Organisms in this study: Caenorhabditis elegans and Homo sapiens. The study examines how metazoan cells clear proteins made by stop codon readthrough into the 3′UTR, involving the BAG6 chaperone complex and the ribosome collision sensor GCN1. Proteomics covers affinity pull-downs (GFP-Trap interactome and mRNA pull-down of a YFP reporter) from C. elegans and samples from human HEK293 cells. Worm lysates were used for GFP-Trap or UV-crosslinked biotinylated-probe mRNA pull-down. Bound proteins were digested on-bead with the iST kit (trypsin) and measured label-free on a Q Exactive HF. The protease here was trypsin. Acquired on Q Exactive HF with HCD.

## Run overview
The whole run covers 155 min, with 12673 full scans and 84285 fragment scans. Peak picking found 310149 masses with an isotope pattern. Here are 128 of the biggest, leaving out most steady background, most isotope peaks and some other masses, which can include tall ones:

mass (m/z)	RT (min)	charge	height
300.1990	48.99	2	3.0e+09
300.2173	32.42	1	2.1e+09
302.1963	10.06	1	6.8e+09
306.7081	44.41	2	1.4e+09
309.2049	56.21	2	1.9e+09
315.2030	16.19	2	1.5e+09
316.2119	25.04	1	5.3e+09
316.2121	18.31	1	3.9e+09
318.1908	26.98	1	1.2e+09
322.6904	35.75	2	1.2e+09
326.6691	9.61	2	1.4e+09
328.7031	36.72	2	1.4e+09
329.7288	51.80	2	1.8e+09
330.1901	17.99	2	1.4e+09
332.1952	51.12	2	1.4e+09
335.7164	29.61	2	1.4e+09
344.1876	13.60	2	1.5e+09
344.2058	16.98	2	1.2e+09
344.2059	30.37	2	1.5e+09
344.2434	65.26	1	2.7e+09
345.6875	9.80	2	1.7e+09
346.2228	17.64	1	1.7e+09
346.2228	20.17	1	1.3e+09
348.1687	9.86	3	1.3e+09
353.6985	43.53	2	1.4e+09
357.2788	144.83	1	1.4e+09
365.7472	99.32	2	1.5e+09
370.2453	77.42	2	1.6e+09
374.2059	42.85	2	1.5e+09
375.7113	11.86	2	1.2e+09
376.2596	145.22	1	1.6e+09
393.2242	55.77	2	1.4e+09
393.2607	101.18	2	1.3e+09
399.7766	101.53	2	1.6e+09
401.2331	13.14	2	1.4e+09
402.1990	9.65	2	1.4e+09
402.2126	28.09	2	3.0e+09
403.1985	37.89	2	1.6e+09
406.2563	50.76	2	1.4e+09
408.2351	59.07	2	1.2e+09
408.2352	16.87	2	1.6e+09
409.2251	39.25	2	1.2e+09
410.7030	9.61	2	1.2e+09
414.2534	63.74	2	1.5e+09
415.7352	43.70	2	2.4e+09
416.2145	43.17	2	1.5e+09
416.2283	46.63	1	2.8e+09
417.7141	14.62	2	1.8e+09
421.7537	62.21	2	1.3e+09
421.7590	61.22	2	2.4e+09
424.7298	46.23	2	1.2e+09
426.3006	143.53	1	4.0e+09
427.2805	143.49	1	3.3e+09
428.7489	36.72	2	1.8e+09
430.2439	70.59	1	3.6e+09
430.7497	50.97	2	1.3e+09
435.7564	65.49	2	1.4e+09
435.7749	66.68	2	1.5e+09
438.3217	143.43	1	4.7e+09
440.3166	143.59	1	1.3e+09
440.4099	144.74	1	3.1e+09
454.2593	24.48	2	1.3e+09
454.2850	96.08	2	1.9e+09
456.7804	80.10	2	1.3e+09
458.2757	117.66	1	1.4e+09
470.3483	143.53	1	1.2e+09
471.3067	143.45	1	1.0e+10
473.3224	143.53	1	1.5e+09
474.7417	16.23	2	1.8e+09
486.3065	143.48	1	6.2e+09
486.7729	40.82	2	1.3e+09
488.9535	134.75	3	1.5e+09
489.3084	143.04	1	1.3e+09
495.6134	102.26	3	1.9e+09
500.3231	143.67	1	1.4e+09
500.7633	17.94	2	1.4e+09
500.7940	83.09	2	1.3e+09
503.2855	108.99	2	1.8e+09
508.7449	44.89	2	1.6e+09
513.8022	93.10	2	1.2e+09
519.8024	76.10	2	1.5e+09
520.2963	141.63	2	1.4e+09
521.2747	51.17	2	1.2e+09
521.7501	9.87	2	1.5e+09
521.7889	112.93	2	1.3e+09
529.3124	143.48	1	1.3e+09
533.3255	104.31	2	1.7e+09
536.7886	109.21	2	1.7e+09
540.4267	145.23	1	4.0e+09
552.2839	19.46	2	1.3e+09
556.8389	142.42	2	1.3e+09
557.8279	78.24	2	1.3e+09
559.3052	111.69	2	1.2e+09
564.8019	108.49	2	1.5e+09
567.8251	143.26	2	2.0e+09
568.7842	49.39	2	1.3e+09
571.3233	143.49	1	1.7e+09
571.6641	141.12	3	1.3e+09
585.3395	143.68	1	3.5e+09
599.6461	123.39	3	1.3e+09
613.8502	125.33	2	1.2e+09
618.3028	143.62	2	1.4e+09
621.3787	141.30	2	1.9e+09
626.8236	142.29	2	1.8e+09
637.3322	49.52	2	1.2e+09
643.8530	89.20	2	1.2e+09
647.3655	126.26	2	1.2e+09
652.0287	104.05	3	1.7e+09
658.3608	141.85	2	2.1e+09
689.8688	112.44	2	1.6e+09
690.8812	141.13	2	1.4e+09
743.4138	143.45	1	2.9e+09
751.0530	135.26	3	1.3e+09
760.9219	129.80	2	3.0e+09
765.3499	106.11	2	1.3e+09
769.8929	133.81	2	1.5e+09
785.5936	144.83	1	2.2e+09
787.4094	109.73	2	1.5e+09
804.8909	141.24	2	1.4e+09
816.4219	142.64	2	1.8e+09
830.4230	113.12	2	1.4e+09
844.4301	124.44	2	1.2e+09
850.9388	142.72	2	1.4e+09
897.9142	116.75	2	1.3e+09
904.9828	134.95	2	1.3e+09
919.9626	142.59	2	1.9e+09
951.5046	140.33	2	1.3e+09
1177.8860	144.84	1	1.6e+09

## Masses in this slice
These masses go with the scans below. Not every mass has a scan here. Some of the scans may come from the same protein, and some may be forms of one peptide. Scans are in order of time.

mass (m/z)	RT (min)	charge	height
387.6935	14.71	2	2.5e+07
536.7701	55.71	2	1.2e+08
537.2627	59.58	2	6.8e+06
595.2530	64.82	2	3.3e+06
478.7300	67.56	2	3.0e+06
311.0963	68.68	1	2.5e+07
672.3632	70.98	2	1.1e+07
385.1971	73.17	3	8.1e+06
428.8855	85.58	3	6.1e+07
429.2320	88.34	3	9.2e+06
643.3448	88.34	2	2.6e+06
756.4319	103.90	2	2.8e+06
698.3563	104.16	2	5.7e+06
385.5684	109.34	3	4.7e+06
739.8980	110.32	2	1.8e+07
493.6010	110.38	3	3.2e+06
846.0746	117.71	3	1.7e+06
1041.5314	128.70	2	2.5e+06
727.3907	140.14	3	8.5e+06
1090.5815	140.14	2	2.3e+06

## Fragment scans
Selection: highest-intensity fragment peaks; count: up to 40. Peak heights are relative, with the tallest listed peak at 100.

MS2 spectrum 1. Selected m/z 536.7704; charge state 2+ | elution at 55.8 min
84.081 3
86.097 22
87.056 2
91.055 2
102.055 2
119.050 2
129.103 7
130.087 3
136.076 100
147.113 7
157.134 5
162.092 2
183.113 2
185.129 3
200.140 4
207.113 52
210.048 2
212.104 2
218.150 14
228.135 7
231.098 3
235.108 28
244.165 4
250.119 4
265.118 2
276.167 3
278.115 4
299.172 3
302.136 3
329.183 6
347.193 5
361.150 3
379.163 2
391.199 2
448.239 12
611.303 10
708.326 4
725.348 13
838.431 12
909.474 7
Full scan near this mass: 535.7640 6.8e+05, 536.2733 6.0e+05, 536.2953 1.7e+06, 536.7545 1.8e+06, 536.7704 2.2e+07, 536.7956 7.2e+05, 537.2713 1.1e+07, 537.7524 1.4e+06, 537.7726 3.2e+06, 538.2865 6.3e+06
Identified fragments: 147.11 = y1 +K, 218.15 = y2 +A, 347.19 = y3 +E, 448.24 = y4 +T, 611.30 = y5 +Y, 725.35 = y6 +N, 838.43 = y7 +L, 909.47 = y8 +A, 235.11 = b2 +YA, 129.10 = y1-H2O, 130.09 = y1-NH3, 200.14 = y2-H2O, 329.18 = y3-H2O, 207.11 = a2, 157.13 = int(AL-CO), 185.13 = int(AL), 228.14 = int(LN), 231.10 = int(TE), 250.12 = int(NY-CO), 265.12 = int(YT), 278.12 = int(NY), 299.17 = int(ALN), 302.14 = int(TEA), 361.15 = int(NYT-H2O), 379.16 = int(NYT), 391.20 = int(LNY), 84.08 = imm. K-NH3, 86.10 = imm. L/I, 87.06 = imm. N, 102.06 = imm. E, 136.08 = imm. Y
Peptide matches:
1. YALNYTEAK (prob. 99%)
Protein: Small ribosomal subunit protein eS4 (rps-4, Q9N3X2)

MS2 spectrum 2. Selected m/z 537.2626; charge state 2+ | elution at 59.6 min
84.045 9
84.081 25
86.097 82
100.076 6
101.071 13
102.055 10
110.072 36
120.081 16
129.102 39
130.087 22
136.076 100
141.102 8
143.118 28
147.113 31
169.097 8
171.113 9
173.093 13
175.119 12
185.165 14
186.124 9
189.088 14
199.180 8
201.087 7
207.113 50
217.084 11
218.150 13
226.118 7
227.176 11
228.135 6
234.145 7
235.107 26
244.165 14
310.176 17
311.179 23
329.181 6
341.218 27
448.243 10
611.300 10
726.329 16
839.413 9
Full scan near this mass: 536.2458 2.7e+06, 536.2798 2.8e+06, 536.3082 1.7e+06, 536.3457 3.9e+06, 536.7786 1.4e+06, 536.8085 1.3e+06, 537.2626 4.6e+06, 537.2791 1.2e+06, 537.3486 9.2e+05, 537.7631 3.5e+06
Relative to scan 1, the neutral mass is about 0.98 Da heavier. Recurring here: scan 1's b2, y1, y2, y4 and y5. Moved by the same mass: scan 1's y6 to 726.33, y7 to 839.41.
Identified fragments: 147.11 = y1 +K, 218.15 = y2 +A, 448.24 = y4 +TE, 611.30 = y5 +Y, 726.33 = y6 +N[+0.9840], 839.41 = y7 +L, 235.11 = b2 +YA, 129.10 = y1-H2O, 130.09 = y1-NH3, 329.18 = y3-H2O, 207.11 = a2, 173.09 = int(EA-CO), 201.09 = int(EA), 84.05 = imm. E-H2O, 84.08 = imm. K-NH3, 86.10 = imm. L/I, 102.06 = imm. E, 136.08 = imm. Y
Peptide matches:
1. YALN[+0.9840]YTEAK (prob. 99%)
Protein: Small ribosomal subunit protein eS4 (rps-4, Q9N3X2)

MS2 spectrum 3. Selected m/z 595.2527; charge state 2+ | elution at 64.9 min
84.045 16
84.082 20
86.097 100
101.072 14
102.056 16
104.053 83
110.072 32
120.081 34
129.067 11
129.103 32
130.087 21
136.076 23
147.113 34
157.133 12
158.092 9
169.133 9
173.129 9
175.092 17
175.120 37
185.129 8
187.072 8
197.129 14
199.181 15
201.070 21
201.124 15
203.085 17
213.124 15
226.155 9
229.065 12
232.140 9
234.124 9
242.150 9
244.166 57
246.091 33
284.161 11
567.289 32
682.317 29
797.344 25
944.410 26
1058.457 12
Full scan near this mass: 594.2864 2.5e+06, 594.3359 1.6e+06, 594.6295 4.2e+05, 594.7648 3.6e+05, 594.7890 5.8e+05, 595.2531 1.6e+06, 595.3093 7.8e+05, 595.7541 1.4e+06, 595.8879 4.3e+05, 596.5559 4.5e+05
Identified fragments: 175.12 = y1 +R, 567.29 = y5, 682.32 = y6 +D, 797.34 = y7 +D, 944.41 = y8 +F, 1058.46 = y9 +N, 246.09 = b2 +MN, 158.09 = y1-NH3, 229.07 = b2-NH3, 104.05 = imm. M, 120.08 = imm. F, 136.08 = imm. Y
Peptide matches:
1. MNFDDSAAYR (prob. 99%)
Protein: Succinate--CoA ligase [GDP-forming] subunit beta, mitochondrial (sucg-1, P53589)

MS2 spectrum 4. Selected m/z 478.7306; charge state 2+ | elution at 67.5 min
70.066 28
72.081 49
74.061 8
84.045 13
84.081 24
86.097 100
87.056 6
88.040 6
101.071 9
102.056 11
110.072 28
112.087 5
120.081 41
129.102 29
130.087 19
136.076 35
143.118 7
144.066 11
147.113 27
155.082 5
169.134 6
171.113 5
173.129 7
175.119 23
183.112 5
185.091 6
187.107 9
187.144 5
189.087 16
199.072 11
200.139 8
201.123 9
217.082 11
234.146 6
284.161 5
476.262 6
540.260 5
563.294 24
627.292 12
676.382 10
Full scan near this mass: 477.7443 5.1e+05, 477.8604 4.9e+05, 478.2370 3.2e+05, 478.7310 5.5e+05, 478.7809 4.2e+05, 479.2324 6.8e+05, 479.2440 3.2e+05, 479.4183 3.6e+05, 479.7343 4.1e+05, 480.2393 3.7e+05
Identified fragments: 175.12 = y1 +R, 540.26 = y4 +AFM[+15.9949], 627.29 = y5 +S, 217.08 = b2 +DT, 476.26 = y4-CH4SO, 563.29 = y5-CH4SO, 676.38 = y6-CH4SO, 199.07 = b2-H2O, 88.04 = a1, 189.09 = a2, 74.06 = imm. T, 86.10 = imm. L/I, 112.09 = imm. R-NH3, 120.08 = imm. F
Peptide matches:
1. DTLSAFM[+15.9949]R (prob. 98%)
Protein: U5 small nuclear ribonucleoprotein 200 kDa helicase (snrp-200, Q9U2G0)

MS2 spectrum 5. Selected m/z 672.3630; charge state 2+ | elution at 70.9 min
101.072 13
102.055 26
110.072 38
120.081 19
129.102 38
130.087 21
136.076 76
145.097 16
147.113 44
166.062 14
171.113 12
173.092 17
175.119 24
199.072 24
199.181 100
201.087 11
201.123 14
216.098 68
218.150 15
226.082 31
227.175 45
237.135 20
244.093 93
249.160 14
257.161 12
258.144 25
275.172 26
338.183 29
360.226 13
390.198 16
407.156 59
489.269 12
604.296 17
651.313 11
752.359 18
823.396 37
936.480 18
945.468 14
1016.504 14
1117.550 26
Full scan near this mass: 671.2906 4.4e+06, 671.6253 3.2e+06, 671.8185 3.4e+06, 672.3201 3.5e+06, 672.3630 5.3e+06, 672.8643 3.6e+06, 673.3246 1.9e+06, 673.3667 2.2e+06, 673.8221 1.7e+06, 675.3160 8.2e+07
Identified fragments: 147.11 = y1 +K, 218.15 = y2 +A, 360.23 = y4 +AA, 489.27 = y5 +E, 604.30 = y6 +D, 945.47 = y9 +NNL, 1016.50 = y10 +A, 1117.55 = y11 +T, 227.18 = b2 +IL, 129.10 = y1-H2O, 130.09 = y1-NH3, 201.12 = y2-NH3, 199.18 = a2, 102.06 = imm. E
Peptide matches:
1. ILTANNLDEAAAK (prob. 99%)
Protein: Succinate--CoA ligase [GDP-forming] subunit beta, mitochondrial (sucg-1, P53589)

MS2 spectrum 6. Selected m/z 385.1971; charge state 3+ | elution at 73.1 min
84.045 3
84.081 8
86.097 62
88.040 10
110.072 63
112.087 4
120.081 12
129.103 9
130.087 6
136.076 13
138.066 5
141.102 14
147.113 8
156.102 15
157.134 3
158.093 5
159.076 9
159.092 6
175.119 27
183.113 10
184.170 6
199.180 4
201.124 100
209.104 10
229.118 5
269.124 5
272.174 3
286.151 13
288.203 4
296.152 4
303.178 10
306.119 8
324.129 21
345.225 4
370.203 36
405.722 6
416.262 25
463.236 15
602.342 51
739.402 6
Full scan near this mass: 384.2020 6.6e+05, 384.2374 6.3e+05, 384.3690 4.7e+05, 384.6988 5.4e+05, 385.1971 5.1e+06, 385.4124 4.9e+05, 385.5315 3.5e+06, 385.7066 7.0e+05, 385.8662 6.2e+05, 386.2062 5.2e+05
Identified fragments: 175.12 = y1 +R, 303.18 = y2 +Q, 416.26 = y3 +I, 602.34 = y4 +W, 739.40 = y5 +H, 370.20 = y5(2+), 405.72 = y6(2+) +A, 463.24 = y7(2+) +D, 229.12 = b2 +DI, 158.09 = y1-NH3, 286.15 = y2-NH3, 88.04 = a1, 201.12 = a2, 209.10 = int(AH), 324.13 = int(DAH), 84.05 = imm. Q-NH3, 86.10 = imm. L/I, 110.07 = imm. H, 112.09 = imm. R-NH3, 159.09 = imm. W
Peptide matches:
1. DIDAHWIQR (prob. 99%)
Protein: U5 small nuclear ribonucleoprotein 200 kDa helicase (snrp-200, Q9U2G0)

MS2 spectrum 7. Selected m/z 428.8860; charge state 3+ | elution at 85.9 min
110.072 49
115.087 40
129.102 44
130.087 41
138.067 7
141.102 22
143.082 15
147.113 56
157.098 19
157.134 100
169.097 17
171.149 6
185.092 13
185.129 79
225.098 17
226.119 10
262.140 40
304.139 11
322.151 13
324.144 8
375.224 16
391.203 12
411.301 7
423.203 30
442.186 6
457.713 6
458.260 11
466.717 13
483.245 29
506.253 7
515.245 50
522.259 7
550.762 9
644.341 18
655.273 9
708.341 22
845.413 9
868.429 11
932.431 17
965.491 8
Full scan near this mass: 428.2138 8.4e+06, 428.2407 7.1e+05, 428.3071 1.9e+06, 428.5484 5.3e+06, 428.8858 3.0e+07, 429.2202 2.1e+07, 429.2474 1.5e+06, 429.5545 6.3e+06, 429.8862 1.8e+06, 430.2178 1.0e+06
Identified fragments: 147.11 = y1 +K, 262.14 = y2 +D, 375.22 = y3 +L, 522.26 = y4 +M[+15.9949], 708.34 = y5 +W, 423.20 = y6(2+) +H, 932.43 = y7 +S, 466.72 = y7(2+), 515.25 = y8(2+) +P, 550.76 = y9(2+) +A, 185.13 = b2 +LA, 129.10 = y1-H2O, 130.09 = y1-NH3, 458.26 = y4-CH4SO, 644.34 = y5-CH4SO, 391.20 = y6-CH4SO(2+), 868.43 = y7-CH4SO, 457.71 = y7-H2O(2+), 965.49 = y8-CH4SO, 483.25 = y8-CH4SO(2+), 157.13 = a2, 115.09 = int(AA-CO), 141.10 = int(AP-CO), 143.08 = int(AA), 157.10 = int(PS-CO), 169.10 = int(AP), 185.09 = int(PS), 225.10 = int(SH), 304.14 = int(PSH-H2O), 322.15 = int(PSH), 324.14 = int(HW), 110.07 = imm. H
Peptide matches:
1. LAAPSHWM[+15.9949]LDK (prob. 99%)
Protein: Small ribosomal subunit protein eS4 (rps-4, Q9N3X2)

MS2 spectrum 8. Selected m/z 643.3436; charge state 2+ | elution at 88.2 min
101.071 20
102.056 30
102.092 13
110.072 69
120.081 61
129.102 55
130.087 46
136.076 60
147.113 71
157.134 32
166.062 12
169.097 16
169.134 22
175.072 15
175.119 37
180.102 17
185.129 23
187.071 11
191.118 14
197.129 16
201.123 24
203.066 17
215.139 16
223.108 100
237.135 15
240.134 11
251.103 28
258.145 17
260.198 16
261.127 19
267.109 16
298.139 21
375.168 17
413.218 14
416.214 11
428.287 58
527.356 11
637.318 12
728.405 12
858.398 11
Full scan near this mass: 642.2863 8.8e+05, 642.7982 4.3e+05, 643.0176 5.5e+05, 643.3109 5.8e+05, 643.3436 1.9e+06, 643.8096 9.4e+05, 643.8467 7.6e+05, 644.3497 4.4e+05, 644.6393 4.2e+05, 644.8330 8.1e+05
Identified fragments: 147.11 = y1 +K, 260.20 = y2 +L, 428.29 = y4 +PA, 527.36 = y5 +V, 251.10 = b2 +SY, 858.40 = b7, 129.10 = y1-H2O, 130.09 = y1-NH3, 223.11 = a2, 157.13 = int(AL-CO), 169.10 = int(PA), 169.13 = int(VP-CO), 185.13 = int(AL), 197.13 = int(VP), 237.14 = int(HV), 102.06 = imm. E, 110.07 = imm. H, 136.08 = imm. Y
Peptide matches:
1. SYEEIHVPALK (prob. 99%)
Protein: U5 small nuclear ribonucleoprotein 200 kDa helicase (snrp-200, Q9U2G0)

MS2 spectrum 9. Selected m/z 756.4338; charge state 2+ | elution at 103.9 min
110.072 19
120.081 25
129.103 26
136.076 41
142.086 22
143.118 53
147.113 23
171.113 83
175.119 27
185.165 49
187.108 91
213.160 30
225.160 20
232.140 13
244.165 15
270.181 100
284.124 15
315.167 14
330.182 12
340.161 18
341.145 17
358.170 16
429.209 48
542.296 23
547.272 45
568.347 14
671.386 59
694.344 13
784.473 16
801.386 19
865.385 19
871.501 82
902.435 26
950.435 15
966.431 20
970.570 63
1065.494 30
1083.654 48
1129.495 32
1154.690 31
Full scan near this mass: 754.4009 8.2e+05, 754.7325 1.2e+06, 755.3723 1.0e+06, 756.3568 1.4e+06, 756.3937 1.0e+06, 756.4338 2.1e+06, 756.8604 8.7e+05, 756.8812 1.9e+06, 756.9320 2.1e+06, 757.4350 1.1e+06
Identified fragments: 175.12 = y1 +R, 671.39 = y7, 784.47 = y8 +L, 871.50 = y9 +S, 970.57 = y10 +V, 1083.65 = y11 +L, 1154.69 = y12 +A, 358.17 = b3 +GNK[+58.0055], 429.21 = b4 +A, 542.30 = b5 +L, 340.16 = b3-H2O, 341.15 = b3-NH3
Peptide matches:
1. GNK[+58.0055]ALVSLPTGAGIR (prob. 70%)
2. none of these (prob. 30%)
Protein: Small ribosomal subunit protein eS4 (rps-4, Q9N3X2), if the peptide is right

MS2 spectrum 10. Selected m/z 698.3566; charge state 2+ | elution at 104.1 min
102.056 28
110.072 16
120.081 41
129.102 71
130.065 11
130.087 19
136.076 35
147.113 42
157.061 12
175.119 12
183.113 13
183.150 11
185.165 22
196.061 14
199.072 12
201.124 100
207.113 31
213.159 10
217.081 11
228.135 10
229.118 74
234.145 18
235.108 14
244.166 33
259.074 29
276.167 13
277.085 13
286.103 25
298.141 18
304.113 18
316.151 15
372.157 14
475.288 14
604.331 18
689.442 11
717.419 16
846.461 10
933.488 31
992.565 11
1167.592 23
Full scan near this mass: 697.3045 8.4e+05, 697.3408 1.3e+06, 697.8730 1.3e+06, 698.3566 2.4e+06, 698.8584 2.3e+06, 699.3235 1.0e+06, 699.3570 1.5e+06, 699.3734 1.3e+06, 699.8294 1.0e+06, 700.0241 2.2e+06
Identified fragments: 147.11 = y1 +K, 234.15 = y2 +S, 475.29 = y4 +QL, 604.33 = y5 +E, 717.42 = y6 +I, 846.46 = y7 +E, 933.49 = y8 +S, 1167.59 = y10 +SF, 229.12 = b2 +VE, 316.15 = b3 +S, 129.10 = y1-H2O, 130.09 = y1-NH3, 298.14 = b3-H2O, 201.12 = a2, 199.07 = int(ES-H2O), 207.11 = int(SF-CO), 217.08 = int(ES), 235.11 = int(SF), 102.06 = imm. E, 120.08 = imm. F
Peptide matches:
1. VESFSEIEQLSK (prob. 99%)
Protein: Protein phosphatase 1 regulatory subunit SDS22 homolog (sds-22, P45969)

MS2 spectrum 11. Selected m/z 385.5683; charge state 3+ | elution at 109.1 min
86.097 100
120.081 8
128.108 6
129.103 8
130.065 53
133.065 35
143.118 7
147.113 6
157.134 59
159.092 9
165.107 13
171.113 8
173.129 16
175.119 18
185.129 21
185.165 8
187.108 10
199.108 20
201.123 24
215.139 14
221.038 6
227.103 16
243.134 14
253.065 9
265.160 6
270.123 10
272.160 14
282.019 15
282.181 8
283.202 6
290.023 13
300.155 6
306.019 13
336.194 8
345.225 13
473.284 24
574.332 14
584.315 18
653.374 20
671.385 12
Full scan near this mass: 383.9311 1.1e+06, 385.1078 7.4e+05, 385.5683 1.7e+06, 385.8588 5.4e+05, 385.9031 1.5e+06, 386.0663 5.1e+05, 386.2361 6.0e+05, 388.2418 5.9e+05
Identified fragments: 175.12 = y1 +R, 345.23 = y3 +GI, 473.28 = y5 +GA, 574.33 = y6 +T, 671.39 = y7 +P, 336.19 = y7(2+), 185.13 = b2 +AL, 653.37 = y7-H2O, 157.13 = a2, 143.12 = int(GI-CO), 171.11 = int(GI), 173.13 = int(SL-CO), 187.11 = int(VS), 199.11 = int(PT), 201.12 = int(SL), 86.10 = imm. L/I
Peptide matches:
1. ALVSLPTGAGIR (prob. 99%)
Protein: Small ribosomal subunit protein eS4 (rps-4, Q9N3X2)

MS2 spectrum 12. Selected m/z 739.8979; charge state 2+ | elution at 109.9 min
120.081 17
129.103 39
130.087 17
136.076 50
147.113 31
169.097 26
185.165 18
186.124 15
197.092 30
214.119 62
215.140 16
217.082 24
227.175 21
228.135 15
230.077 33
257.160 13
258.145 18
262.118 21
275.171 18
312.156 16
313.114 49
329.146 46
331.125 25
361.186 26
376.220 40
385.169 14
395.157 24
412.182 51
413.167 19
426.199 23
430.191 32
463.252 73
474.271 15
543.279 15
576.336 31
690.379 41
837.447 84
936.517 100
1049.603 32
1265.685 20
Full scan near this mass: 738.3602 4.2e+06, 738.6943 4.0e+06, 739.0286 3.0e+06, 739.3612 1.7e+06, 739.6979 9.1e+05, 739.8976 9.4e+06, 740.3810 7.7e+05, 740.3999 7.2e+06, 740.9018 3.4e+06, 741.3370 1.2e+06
Identified fragments: 147.11 = y1 +K, 275.17 = y2 +Q, 376.22 = y3 +T, 463.25 = y4 +S, 576.34 = y5 +I, 690.38 = y6 +N, 837.45 = y7 +F, 936.52 = y8 +V, 1049.60 = y9 +I, 1265.69 = y11 +DT, 214.12 = b2 +VN, 329.15 = b3 +D, 430.19 = b4 +T, 543.28 = b5 +I, 129.10 = y1-H2O, 130.09 = y1-NH3, 257.16 = y2-H2O, 258.15 = y2-NH3, 197.09 = b2-NH3, 412.18 = b4-H2O, 413.17 = b4-NH3, 186.12 = a2, 215.14 = int(TI), 217.08 = int(DT), 228.14 = int(NI), 230.08 = int(ND), 262.12 = int(FN), 313.11 = int(NDT-H2O), 331.13 = int(NDT), 361.19 = int(VFN), 474.27 = int(IVFN), 120.08 = imm. F
Peptide matches:
1. VNDTIVFNISTQK (prob. 99%)
Protein: Small ribosomal subunit protein eS4 (rps-4, Q9N3X2)

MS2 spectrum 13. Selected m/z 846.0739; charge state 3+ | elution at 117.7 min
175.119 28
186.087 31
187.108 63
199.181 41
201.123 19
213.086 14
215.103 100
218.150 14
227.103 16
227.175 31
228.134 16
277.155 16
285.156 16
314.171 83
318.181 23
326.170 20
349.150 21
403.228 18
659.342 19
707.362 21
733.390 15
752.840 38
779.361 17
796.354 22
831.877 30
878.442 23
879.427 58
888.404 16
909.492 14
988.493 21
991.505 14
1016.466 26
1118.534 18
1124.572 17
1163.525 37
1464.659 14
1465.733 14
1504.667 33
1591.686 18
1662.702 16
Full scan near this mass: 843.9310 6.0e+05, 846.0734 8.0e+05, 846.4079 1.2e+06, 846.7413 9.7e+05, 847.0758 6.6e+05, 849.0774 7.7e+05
Identified fragments: 879.43 = y8, 1016.47 = y9 +H, 1504.67 = y13, 752.84 = y13(2+), 1591.69 = y14 +S, 796.35 = y14(2+), 831.88 = y15(2+) +A, 888.40 = y16(2+) +I, 215.10 = b2 +DV, 314.17 = b3 +V, 187.11 = a2, 186.09 = int(GQ), 227.10 = int(PE), 277.16 = int(YI), 285.16 = int(VGQ), 349.15 = int(GQY)
Peptide matches:
1. DVVVGQYIASPEFDHPEASQGYK (prob. 90%)
Protein: Glucose-6-phosphate 1-dehydrogenase (gspd-1, Q27464)

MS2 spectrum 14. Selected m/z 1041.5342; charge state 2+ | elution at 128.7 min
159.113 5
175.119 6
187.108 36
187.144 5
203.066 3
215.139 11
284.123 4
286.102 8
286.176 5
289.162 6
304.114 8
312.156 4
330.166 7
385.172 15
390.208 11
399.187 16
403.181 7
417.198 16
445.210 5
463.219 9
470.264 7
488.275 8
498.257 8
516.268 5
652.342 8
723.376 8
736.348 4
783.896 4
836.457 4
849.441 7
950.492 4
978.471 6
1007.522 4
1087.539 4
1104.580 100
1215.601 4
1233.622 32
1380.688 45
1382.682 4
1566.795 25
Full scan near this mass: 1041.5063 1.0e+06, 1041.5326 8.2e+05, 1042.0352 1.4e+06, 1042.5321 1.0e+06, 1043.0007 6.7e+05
Identified fragments: 175.12 = y1 +R, 289.16 = y3 +GG, 390.21 = y4 +T, 652.34 = y6 +YV, 723.38 = y7 +A, 836.46 = y8 +L, 950.49 = y9 +N, 1007.52 = y10 +G, 1104.58 = y11 +P, 1233.62 = y12 +E, 1380.69 = y13 +F, 1566.80 = y14 +K[+58.0055], 783.90 = y14(2+), 215.14 = b2 +IT, 330.17 = b3 +D, 417.20 = b4 +S, 516.27 = b5 +V, 849.44 = b7 +K[+58.0055]F, 978.47 = b8 +E, 1087.54 = y11-NH3, 1215.60 = y12-H2O, 312.16 = b3-H2O, 399.19 = b4-H2O, 498.26 = b5-H2O, 187.14 = a2, 488.28 = a5, 159.11 = int(SV-CO), 187.11 = int(SV), 203.07 = int(DS), 284.12 = int(EPG), 286.10 = int(TDS-H2O), 286.18 = int(VK[+58.0055]), 304.11 = int(TDS), 403.18 = int(TDSV), 445.21 = int(K[+58.0055]FE-H2O), 463.22 = int(K[+58.0055]FE)
Peptide matches:
1. ITDSVK[+58.0055]FEPGNLAYVTGGR (prob. 75%)
2. none of these (prob. 25%)
Protein: Small ribosomal subunit protein eS4 (rps-4, Q9N3X2), if the peptide is right

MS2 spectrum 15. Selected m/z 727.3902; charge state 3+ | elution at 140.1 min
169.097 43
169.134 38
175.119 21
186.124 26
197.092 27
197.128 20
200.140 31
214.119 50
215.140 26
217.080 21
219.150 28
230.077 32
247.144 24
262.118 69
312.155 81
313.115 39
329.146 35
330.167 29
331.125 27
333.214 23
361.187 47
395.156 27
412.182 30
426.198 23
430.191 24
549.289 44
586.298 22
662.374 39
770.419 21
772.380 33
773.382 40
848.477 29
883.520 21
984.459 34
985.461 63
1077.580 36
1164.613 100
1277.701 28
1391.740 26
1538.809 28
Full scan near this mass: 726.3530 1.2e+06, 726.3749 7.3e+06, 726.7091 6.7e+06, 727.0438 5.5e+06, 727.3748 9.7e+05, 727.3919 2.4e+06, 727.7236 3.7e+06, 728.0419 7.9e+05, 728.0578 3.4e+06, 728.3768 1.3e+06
Compared with scan 12, the neutral mass is about 701.37 Da heavier. Recurring here: scan 12's b2, b3 and b4. Moved by the same mass: scan 12's y1 to 848.48 (y7 here), y3 to 1077.58 (y9 here), y4 to 1164.61 (y10 here), y5 to 1277.70 (y11 here), y6 to 1391.74 (y12 here).
Identified fragments: 333.21 = y3 +SVK, 549.29 = y5 +TD, 662.37 = y6 +I, 848.48 = y7 +K[+58.0055], 1077.58 = y9 +TQ, 1164.61 = y10 +S, 1277.70 = y11 +I, 1391.74 = y12 +N, 1538.81 = y13 +F, 214.12 = b2 +VN, 329.15 = b3 +D, 430.19 = b4 +T, 197.09 = b2-NH3, 412.18 = b4-H2O, 186.12 = a2, 197.13 = int(TI-H2O), 215.14 = int(TI), 217.08 = int(DT), 219.15 = int(VF-CO), 230.08 = int(ND), 247.14 = int(VF), 262.12 = int(FN), 312.16 = int(DTI-H2O), 313.12 = int(NDT-H2O), 330.17 = int(DTI), 331.13 = int(NDT), 361.19 = int(VFN)
Peptide matches:
1. VNDTIVFNISTQK[+58.0055]ITDSVK (prob. 75%)
2. none of these (prob. 25%)
Protein: Small ribosomal subunit protein eS4 (rps-4, Q9N3X2), if the peptide is right

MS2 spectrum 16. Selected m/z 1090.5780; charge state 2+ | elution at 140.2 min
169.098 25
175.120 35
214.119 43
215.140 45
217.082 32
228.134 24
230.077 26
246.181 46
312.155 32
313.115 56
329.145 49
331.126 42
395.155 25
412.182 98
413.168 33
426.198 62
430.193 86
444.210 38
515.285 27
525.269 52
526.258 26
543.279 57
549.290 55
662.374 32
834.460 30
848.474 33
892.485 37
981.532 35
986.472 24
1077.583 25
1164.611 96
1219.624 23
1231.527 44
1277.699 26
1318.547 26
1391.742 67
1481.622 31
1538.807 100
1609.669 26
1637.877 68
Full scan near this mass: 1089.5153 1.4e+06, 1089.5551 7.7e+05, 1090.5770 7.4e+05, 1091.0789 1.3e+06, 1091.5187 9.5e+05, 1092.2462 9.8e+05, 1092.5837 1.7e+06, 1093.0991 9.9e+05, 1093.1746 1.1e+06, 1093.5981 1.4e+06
Relative to scan 12, the neutral mass is about 701.36 Da heavier. Recurring here: scan 12's b2, b3, b4 and b5. Shifted by that mass: that scan's y1 to 848.47 (y7 here), y3 to 1077.58 (y9 here), y4 to 1164.61 (y10 here), y5 to 1277.70 (y11 here), y6 to 1391.74 (y12 here).
Identified fragments: 246.18 = y2 +VK, 549.29 = y5 +TDS, 662.37 = y6 +I, 848.47 = y7 +K[+58.0055], 1077.58 = y9 +TQ, 1164.61 = y10 +S, 1277.70 = y11 +I, 1391.74 = y12 +N, 1538.81 = y13 +F, 1637.88 = y14 +V, 214.12 = b2 +VN, 329.15 = b3 +D, 430.19 = b4 +T, 543.28 = b5 +I, 412.18 = b4-H2O, 413.17 = b4-NH3, 525.27 = b5-H2O, 515.29 = a5, 215.14 = int(TI), 217.08 = int(DT), 228.13 = int(NI), 230.08 = int(ND), 313.12 = int(NDT-H2O), 331.13 = int(NDT), 444.21 = int(NDTI)
Peptide matches:
1. VNDTIVFNISTQK[+58.0055]ITDSVK (prob. 75%)
2. none of these (prob. 25%)
Protein: Small ribosomal subunit protein eS4 (rps-4, Q9N3X2), if the peptide is right

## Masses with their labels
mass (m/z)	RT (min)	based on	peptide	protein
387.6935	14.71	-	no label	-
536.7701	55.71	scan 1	YALNYTEAK	rps-4
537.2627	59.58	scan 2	YALN[+0.9840]YTEAK	rps-4
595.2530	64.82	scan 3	MNFDDSAAYR	sucg-1
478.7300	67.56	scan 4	DTLSAFM[+15.9949]R	snrp-200
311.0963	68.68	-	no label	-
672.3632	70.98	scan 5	ILTANNLDEAAAK	sucg-1
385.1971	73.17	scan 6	DIDAHWIQR	snrp-200
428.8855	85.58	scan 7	LAAPSHWM[+15.9949]LDK	rps-4
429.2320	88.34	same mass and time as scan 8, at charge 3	SYEEIHVPALK	snrp-200
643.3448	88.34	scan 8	SYEEIHVPALK	snrp-200
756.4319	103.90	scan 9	GNK[+58.0055]ALVSLPTGAGIR (uncertain)	rps-4, if the peptide is right
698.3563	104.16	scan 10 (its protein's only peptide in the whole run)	VESFSEIEQLSK	sds-22 (rests on one peptide)
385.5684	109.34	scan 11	ALVSLPTGAGIR	rps-4
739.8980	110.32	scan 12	VNDTIVFNISTQK	rps-4
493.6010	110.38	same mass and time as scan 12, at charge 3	VNDTIVFNISTQK	rps-4
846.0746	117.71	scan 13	DVVVGQYIASPEFDHPEASQGYK	gspd-1
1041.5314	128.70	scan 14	ITDSVK[+58.0055]FEPGNLAYVTGGR (uncertain)	rps-4, if the peptide is right
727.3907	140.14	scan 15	VNDTIVFNISTQK[+58.0055]ITDSVK (uncertain)	rps-4, if the peptide is right
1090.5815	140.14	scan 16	VNDTIVFNISTQK[+58.0055]ITDSVK (uncertain)	rps-4, if the peptide is right

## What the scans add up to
- Scans 1, 2, 7, 11 and 12: 4 peptides of Small ribosomal subunit protein eS4 (rps-4, Q9N3X2). These scans cover residues 11-21, 53-61, 155-167 and 233-244 of its 259 residues. Scans 9, 14, 15 and 16 may belong here too.
- Scans 3 and 5: 2 peptides of Succinate--CoA ligase [GDP-forming] subunit beta, mitochondrial (sucg-1, P53589). These scans cover residues 244-253 and 396-408 of its 415 residues.
- Scans 4, 6 and 8: 3 peptides of U5 small nuclear ribonucleoprotein 200 kDa helicase (snrp-200, Q9U2G0). These scans cover residues 259-267, 435-445 and 739-746 of its 2145 residues.